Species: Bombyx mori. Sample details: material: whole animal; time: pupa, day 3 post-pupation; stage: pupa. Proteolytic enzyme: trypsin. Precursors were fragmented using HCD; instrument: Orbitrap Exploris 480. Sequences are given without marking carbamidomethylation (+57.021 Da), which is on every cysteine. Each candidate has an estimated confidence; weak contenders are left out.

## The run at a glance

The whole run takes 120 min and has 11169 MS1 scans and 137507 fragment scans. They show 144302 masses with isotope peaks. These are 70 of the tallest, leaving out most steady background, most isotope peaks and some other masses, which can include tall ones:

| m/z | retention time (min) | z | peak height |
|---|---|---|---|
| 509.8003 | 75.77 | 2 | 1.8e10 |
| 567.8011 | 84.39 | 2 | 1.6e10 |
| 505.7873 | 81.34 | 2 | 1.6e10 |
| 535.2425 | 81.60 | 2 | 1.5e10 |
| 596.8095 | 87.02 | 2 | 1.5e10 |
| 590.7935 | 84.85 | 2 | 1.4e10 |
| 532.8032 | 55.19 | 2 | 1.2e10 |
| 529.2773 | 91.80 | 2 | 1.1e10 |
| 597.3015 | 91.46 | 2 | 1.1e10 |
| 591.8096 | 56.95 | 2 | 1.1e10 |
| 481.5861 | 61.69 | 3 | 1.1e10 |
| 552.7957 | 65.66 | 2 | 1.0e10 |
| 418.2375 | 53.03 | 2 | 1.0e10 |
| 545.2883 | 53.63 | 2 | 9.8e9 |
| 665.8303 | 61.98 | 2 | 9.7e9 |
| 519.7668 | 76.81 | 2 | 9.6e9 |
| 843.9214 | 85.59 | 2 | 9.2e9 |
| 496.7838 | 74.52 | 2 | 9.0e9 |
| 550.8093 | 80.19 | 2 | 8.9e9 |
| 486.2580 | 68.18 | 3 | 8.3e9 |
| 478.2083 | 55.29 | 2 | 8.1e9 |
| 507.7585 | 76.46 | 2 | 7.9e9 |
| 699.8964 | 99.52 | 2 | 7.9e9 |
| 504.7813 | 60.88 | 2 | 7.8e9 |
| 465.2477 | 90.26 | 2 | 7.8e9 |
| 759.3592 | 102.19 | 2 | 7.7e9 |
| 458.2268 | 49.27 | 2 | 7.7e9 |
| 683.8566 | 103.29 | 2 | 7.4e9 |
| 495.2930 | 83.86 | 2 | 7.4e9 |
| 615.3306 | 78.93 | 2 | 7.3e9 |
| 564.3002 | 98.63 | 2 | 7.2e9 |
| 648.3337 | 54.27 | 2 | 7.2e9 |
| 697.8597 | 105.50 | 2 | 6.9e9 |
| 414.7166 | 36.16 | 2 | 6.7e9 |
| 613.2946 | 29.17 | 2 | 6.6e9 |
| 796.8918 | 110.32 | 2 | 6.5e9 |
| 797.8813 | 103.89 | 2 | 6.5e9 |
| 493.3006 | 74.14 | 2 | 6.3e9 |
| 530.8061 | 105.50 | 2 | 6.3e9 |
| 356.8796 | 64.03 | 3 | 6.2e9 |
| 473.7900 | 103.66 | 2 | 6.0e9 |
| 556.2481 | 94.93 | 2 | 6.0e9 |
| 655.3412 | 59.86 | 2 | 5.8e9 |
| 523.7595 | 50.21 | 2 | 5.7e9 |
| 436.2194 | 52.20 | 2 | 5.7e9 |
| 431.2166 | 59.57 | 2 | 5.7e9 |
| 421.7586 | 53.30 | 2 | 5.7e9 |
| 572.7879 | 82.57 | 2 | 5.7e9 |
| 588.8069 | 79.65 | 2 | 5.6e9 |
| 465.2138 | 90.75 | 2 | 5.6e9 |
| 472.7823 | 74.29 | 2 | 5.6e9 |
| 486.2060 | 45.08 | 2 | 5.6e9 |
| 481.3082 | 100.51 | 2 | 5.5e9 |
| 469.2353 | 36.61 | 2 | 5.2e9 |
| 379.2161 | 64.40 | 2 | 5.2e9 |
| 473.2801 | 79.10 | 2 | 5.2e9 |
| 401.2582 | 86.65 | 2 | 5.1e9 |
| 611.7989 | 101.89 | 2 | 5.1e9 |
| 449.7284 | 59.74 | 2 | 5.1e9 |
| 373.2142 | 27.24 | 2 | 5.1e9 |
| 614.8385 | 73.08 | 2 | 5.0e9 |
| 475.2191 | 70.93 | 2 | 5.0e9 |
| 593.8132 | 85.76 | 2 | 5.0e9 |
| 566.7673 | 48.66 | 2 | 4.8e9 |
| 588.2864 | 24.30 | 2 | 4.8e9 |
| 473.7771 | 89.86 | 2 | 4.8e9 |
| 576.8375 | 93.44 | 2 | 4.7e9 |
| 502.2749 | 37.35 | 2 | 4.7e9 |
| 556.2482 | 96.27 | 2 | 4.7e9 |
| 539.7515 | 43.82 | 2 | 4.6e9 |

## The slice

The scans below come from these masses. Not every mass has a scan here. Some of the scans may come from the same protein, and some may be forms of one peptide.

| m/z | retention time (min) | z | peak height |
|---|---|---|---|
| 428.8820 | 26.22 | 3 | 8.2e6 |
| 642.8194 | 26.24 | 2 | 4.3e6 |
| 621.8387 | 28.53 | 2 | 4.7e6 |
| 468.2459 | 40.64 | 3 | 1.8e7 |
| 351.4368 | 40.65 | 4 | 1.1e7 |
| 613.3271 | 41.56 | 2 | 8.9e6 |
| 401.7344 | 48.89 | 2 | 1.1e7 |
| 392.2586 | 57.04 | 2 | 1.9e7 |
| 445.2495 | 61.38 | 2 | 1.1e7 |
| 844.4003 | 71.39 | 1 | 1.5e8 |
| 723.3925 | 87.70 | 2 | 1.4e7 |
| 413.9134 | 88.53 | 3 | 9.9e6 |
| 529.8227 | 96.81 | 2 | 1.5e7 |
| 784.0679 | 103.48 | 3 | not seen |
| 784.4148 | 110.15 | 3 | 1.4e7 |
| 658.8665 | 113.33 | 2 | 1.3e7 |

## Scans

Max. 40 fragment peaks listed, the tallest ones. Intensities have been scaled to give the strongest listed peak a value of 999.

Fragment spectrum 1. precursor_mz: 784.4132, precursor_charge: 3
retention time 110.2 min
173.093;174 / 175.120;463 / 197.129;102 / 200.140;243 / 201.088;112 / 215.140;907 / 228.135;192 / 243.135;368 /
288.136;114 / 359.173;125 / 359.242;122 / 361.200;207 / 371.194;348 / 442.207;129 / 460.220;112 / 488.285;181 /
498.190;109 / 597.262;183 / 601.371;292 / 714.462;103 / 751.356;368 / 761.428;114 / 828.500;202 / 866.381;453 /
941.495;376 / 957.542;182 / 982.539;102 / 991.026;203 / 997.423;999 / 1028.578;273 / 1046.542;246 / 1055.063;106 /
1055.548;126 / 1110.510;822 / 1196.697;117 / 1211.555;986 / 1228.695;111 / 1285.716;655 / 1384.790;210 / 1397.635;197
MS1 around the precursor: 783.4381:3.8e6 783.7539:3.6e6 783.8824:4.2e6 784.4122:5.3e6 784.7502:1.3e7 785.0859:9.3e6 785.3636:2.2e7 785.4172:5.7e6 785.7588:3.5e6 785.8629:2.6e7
First choice: LEQVSSGEHVGSLAENLLEALR, very high
Marked peaks:
internal AE-CO	173.093
y1	175.120
internal QV-CO	200.140
internal AE	201.088
a2	215.140
internal QV	228.135
b2	243.135
y3	359.242
b3	371.194
y4	488.285
y5	601.371
y14++	761.428
y7	828.500
y18++	941.495
y8	957.542
y19++	991.026
y9	1028.578
y20-NH3++	1046.542
y20++	1055.063
y11	1228.695
y12	1285.716
y13	1384.790

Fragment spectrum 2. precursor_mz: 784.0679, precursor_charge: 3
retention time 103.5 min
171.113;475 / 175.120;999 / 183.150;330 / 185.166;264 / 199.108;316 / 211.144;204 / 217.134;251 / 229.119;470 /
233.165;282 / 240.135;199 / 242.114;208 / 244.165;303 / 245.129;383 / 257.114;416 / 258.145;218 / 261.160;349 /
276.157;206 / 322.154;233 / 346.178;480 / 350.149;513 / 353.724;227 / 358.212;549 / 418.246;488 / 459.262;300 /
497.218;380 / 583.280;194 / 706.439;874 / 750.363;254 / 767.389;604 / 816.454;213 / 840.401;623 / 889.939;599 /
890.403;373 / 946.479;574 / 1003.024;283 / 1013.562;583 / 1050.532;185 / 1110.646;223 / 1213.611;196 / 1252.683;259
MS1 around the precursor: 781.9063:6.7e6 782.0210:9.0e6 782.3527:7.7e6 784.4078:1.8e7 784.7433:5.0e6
First choice: TPFLLVGTQIDLRDDSATMEK, high
Marked peaks:
a2	171.113
b2	199.108
y2-H2O	258.145
y2	276.157
b3	346.178
internal PFL	358.212
b4	459.262
y10++	583.280
y15++	840.401
y16++	889.939
y17++	946.479
y18++	1003.024

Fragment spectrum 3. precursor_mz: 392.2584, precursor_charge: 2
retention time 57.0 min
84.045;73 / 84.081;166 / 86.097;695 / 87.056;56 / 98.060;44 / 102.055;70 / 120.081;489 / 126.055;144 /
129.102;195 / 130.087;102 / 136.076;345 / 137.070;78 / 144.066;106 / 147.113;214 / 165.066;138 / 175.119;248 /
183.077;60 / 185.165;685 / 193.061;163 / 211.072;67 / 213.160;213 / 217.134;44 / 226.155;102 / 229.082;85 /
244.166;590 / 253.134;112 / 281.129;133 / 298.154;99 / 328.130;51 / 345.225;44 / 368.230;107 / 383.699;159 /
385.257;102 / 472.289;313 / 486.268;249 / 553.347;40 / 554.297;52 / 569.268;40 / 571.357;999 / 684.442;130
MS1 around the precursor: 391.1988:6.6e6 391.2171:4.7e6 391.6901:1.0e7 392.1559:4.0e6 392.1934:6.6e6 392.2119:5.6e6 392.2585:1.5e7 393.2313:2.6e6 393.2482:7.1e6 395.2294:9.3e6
First choice: VLLVSPR, very low
Marked peaks:
imm(L/I)	86.097
y1	175.119
a2	185.165
b2	213.160
y5-H2O	553.347
y5	571.357
y6	684.442

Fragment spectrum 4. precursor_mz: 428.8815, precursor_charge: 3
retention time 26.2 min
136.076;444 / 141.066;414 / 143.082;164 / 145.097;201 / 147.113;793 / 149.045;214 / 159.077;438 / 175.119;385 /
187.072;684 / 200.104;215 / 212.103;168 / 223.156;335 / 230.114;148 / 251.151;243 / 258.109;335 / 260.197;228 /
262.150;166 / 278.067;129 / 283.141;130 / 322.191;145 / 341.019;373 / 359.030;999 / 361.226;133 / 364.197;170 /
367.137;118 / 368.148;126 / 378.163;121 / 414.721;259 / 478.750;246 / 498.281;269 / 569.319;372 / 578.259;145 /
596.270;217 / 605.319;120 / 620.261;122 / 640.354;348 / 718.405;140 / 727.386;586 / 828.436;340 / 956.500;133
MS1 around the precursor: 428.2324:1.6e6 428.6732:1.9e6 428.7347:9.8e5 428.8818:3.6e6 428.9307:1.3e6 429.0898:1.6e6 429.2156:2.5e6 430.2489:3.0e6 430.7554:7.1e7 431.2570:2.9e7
First choice: ADAAGATSAAHVSR, very high
Marked peaks:
internal AA	143.082
a2	159.077
y1	175.119
b2	187.072
internal AAG	200.104
a3	230.114
b3	258.109
y2	262.150
y7++	364.197
y8++	414.721
y10++	478.750
y4	498.281
y5	569.319
y6	640.354
y7	727.386
y8	828.436
y10	956.500

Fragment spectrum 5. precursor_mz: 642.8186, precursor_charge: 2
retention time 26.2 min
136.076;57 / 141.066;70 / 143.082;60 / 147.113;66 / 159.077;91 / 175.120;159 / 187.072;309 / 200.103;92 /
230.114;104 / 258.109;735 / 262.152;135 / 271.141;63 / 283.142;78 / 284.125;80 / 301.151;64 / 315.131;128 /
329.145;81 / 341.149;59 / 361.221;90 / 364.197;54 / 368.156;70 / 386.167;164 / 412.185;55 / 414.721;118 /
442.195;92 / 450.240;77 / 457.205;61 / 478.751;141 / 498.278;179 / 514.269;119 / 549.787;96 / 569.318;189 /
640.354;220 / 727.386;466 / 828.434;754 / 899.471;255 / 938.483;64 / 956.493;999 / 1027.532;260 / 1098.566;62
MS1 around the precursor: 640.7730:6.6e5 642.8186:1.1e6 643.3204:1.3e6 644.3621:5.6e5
The same neutral mass as scan 4, in a different charge state and at about the same time. The peaks in common include that scan's y5, y6, y7, y7++, y8, y8++, y10 and y10++.
First choice: ADAAGATSAAHVSR, very high
Marked peaks:
internal AA	143.082
a2	159.077
y1	175.120
b2	187.072
internal AAG	200.103
a3	230.114
b3	258.109
y2	262.152
internal AAGA	271.141
a4	301.151
internal DAAG	315.131
b4	329.145
y3	361.221
y7++	364.197
b5-H2O	368.156
b5	386.167
y8++	414.721
y9++	450.240
b6	457.205
y10++	478.751
y4	498.278
y11++	514.269
y12++	549.787
y5	569.318
y6	640.354
y7	727.386
y8	828.434
y9	899.471
y10-H2O	938.483
y10	956.493
y11	1027.532
y12	1098.566

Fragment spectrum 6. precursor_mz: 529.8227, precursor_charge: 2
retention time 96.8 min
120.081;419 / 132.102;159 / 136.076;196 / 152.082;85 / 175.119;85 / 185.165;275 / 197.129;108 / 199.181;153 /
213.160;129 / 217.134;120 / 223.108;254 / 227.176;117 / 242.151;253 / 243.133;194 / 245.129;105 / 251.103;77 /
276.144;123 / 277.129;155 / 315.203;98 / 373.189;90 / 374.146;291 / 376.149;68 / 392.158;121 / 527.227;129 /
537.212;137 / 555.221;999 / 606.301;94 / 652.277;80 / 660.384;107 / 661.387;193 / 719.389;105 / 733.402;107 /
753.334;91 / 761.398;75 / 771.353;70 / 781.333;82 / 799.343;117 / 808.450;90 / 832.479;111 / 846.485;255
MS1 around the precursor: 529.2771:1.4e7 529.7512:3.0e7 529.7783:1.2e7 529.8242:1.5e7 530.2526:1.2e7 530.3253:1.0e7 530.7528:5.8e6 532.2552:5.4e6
First choice: LLLLLCGTR, moderate
Marked peaks:
y1	175.119
a2	199.181
b2	227.176
y5	606.301
y6	719.389
y7	832.479

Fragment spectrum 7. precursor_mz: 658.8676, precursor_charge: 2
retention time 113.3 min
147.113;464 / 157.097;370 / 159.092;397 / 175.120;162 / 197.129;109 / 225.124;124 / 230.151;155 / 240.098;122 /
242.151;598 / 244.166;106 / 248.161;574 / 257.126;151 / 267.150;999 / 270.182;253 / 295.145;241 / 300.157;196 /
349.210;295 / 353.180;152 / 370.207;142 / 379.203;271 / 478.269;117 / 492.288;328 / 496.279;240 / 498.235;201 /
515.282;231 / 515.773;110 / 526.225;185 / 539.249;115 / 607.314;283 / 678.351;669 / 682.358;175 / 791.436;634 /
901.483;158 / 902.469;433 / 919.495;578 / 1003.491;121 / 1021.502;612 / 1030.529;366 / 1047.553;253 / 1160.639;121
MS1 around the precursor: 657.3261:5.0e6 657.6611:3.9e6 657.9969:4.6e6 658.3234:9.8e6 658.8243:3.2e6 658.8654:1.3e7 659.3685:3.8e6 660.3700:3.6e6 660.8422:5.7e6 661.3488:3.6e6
First choice: GVLQQIADLMTK, very high
Marked peaks:
y1	147.113
b2	157.097
y2-H2O	230.151
internal LQ	242.151
y2	248.161
internal QQ	257.126
b3	270.182
internal IAD	300.157
internal LQQ	370.207
y3	379.203
y4	492.288
y5	607.314
y6	678.351
y7	791.436
y8-H2O	901.483
y8-NH3	902.469
y8	919.495
y9-NH3	1030.529
y9	1047.553
y10	1160.639

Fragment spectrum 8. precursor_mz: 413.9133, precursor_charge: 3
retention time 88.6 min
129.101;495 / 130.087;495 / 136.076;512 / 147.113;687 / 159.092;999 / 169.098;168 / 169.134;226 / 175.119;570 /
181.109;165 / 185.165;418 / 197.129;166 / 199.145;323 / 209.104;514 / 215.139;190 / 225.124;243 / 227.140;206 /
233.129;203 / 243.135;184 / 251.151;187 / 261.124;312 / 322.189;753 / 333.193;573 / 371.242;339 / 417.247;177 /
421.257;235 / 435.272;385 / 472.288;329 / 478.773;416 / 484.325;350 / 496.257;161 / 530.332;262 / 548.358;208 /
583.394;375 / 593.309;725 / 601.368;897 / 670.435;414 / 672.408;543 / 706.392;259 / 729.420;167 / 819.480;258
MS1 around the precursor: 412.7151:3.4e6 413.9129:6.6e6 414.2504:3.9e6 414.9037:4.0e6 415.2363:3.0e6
First choice: VLAHLLPYWK, very high
Marked peaks:
y1-H2O	129.101
y1-NH3	130.087
imm(Y)	136.076
y1	147.113
imm(W)	159.092
a2	185.165
internal LAH	322.189
y2	333.193
b4	421.257
internal LAHL	435.272
y7++	478.773
y3	496.257
y4	593.309
y5	706.392
y6	819.480

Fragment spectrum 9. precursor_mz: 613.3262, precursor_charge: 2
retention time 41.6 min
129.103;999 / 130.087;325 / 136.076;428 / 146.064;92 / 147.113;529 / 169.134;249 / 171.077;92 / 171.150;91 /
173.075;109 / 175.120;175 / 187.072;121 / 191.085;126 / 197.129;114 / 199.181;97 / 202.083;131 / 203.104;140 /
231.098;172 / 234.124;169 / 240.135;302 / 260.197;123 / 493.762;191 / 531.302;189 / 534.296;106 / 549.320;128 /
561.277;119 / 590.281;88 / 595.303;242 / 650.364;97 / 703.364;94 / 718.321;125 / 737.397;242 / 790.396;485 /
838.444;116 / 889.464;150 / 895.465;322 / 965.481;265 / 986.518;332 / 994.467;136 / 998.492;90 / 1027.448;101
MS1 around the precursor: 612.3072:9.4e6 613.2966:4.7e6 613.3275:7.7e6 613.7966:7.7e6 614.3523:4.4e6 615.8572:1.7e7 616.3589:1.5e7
First choice: [Gln->pyro-Glu]-QKPVSLEQGEK, very high
Marked peaks:
y1-H2O	129.103
y1-NH3	130.087
y1	147.113
b2	240.135
y9++	493.762
y5	590.281
y6	703.364
y7	790.396
y8	889.464
y9	986.518
Probably co-isolated: SGGEGTSTVQFR (2+, m/z 613.29): y1 175.120, b3 202.083, y5 650.364, y6 737.397, y7 838.444, y8 895.465

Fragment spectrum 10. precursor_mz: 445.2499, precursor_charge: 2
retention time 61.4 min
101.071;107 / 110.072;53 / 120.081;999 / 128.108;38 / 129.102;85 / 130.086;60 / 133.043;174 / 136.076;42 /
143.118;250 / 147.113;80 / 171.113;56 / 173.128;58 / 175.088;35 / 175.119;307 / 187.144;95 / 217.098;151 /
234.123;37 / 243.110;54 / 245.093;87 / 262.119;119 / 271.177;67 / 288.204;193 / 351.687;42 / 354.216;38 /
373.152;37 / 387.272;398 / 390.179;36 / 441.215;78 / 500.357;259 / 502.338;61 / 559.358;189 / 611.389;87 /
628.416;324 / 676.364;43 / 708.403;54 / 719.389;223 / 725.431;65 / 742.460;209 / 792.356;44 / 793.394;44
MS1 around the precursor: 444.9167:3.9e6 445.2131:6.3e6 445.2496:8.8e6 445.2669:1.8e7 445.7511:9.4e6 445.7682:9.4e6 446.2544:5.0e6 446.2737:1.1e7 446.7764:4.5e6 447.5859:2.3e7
First choice: GLCGTLLR, very high
Marked peaks:
imm(C(cam))	133.043
a2	143.118
b2	171.113
y1	175.119
y2-NH3	271.177
y2	288.204
y6-NH3++	351.687
y4	502.338
y5	559.358
y6	719.389
Probably co-isolated: FNQIVLR (2+, m/z 445.27): b2 262.119, y3 387.272, b3 390.179, y4 500.357, y5 628.416, y6 742.460

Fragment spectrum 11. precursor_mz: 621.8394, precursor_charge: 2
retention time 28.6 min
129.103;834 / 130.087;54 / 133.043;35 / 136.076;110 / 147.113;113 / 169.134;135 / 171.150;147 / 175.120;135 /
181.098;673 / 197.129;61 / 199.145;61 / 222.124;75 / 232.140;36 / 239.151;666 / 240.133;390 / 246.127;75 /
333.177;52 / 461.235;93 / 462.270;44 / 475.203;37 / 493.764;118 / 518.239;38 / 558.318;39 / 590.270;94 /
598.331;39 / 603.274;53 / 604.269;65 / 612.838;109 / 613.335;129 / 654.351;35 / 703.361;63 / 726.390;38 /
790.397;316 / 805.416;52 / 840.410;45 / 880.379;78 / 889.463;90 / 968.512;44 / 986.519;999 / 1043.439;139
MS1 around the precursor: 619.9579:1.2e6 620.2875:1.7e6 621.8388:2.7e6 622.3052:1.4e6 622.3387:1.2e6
Against scan 9, this peptide measures about 17.03 Da heavier. The peaks in common include scan 9's y1, y5, y6, y7, y8, y9 and y9++.
First choice: QKPVSLEQGEK, very high
Marked peaks:
y1-H2O	129.103
y1-NH3	130.087
y1	147.113
internal PV-CO	169.134
internal PV	197.129
b2-H2O	239.151
b2-NH3	240.133
y3	333.177
y4	461.235
y9++	493.764
y5	590.270
prec-H2O++	612.838
prec-NH3++	613.335
internal PVSLEQ	654.351
y6	703.361
y7	790.397
y8	889.463
y9-H2O	968.512
y9	986.519

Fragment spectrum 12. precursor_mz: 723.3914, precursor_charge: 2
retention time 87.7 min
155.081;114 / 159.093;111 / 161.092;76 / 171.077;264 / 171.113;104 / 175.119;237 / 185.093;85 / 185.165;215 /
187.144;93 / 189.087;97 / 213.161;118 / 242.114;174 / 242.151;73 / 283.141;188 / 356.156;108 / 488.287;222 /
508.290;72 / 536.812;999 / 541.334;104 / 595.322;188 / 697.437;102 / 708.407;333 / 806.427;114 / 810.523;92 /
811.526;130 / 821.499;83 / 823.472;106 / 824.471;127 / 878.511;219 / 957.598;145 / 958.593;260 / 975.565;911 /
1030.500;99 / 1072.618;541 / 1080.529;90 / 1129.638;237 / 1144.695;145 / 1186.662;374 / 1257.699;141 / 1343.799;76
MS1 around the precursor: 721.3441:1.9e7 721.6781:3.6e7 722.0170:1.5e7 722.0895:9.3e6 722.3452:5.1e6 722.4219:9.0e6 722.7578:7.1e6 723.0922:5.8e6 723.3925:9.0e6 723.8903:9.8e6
First choice: STAGGPPGILSYGLR, very high
Marked peaks:
internal GP	155.081
a2	161.092
b2-H2O	171.077
internal GI	171.113
y1	175.119
b2	189.087
b3-H2O	242.114
internal AGGP	283.141
b5-H2O	356.156
y9++	488.287
y4	508.290
y10++	536.812
y5	595.322
y6	708.407
y8	878.511
y9	975.565
y10	1072.618
y11	1129.638
y12	1186.662
y13	1257.699

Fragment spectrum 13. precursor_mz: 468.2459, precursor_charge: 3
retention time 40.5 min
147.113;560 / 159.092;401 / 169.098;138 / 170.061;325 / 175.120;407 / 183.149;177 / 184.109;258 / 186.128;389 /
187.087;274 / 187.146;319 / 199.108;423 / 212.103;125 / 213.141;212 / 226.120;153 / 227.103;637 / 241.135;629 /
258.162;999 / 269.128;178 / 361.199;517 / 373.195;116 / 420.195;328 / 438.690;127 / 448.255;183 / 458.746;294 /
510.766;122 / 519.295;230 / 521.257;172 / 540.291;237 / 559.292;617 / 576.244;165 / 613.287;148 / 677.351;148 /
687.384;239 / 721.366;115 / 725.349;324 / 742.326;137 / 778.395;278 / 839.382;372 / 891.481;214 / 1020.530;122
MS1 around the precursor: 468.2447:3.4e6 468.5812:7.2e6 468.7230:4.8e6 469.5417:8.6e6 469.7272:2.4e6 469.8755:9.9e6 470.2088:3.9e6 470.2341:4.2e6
First choice: WVPEITHHQQK, very high
Marked peaks:
y1	147.113
imm(W)	159.092
a2	258.162
y9+++	373.195
y8++	510.766
y4	540.291
y9++	559.292
y5	677.351
y6	778.395
y7	891.481
y8	1020.530

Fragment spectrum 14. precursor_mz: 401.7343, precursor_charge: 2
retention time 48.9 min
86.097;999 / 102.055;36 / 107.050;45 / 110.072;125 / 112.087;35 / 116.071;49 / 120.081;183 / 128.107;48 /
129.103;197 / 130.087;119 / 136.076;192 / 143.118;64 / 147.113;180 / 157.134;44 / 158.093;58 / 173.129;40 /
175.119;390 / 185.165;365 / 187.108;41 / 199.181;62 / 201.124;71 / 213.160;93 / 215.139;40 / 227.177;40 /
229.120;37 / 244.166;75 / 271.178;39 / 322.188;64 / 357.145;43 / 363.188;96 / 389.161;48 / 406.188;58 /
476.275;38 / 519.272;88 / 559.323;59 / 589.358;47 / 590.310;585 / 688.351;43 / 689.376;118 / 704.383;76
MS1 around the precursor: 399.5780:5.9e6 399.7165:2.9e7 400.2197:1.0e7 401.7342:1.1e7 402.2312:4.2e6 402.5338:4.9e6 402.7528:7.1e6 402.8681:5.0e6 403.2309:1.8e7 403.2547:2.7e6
First choice: LVALCAR, high
Marked peaks:
imm(L/I)	86.097
imm(R-NH3)	112.087
y1-NH3	158.093
y1	175.119
a2	185.165
b2	213.160
y3-NH3	389.161
y3	406.188
y4	519.272
y5	590.310
y6	689.376

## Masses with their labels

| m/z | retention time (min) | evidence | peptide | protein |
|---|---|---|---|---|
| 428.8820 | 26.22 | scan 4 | ADAAGATSAAHVSR | UBR-type domain-containing protein (A0A8R2M1Z7) |
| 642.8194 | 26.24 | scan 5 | ADAAGATSAAHVSR | UBR-type domain-containing protein (A0A8R2M1Z7) |
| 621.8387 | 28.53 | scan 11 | QKPVSLEQGEK | Cdc42 homolog (A0A8R2AXP0) |
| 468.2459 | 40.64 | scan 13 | WVPEITHHQQK | Cdc42 homolog (A0A8R2AXP0) |
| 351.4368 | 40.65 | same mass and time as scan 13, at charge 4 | WVPEITHHQQK | Cdc42 homolog (A0A8R2AXP0) |
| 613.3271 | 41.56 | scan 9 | [Gln->pyro-Glu]-QKPVSLEQGEK | Cdc42 homolog (A0A8R2AXP0) |
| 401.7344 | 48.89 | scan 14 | LVALCAR | UBR-type domain-containing protein (A0A8R2M1Z7) |
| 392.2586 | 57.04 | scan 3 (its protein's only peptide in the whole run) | VLLVSPR (only a guess) | FERM and PDZ domain-containing protein 4 (A0A8R2GAB4), if the peptide is right (rests on one peptide) |
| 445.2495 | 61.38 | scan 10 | GLCGTLLR | UBR-type domain-containing protein (A0A8R2M1Z7) |
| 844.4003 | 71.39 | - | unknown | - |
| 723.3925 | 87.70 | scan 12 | STAGGPPGILSYGLR | UBR-type domain-containing protein (A0A8R2M1Z7) |
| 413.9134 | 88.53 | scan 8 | VLAHLLPYWK | UBR-type domain-containing protein (A0A8R2M1Z7) |
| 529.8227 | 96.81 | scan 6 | LLLLLCGTR (uncertain) | UBR-type domain-containing protein (A0A8R2M1Z7), if the peptide is right |
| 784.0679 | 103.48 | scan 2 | TPFLLVGTQIDLRDDSATMEK | Cdc42 homolog (A0A8R2AXP0) |
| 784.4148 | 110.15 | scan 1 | LEQVSSGEHVGSLAENLLEALR | UBR-type domain-containing protein (A0A8R2M1Z7) |
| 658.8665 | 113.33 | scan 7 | GVLQQIADLMTK | UBR-type domain-containing protein (A0A8R2M1Z7) |

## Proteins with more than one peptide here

- Scans 1, 4, 5, 7, 8, 10, 12 and 14: 7 peptides of UBR-type domain-containing protein (A0A8R2M1Z7). These scans cover residues 2705-2719, 3143-3156, 3174-3183, 4271-4282, 4571-4585 and 4820-4841 of its 5256 residues. Scan 6 may belong here too.
- Scans 2, 9, 11 and 13: 3 peptides of Cdc42 homolog (101742319, A0A8R2AXP0). These scans cover residues 97-128 and 134-144 of its 191 residues.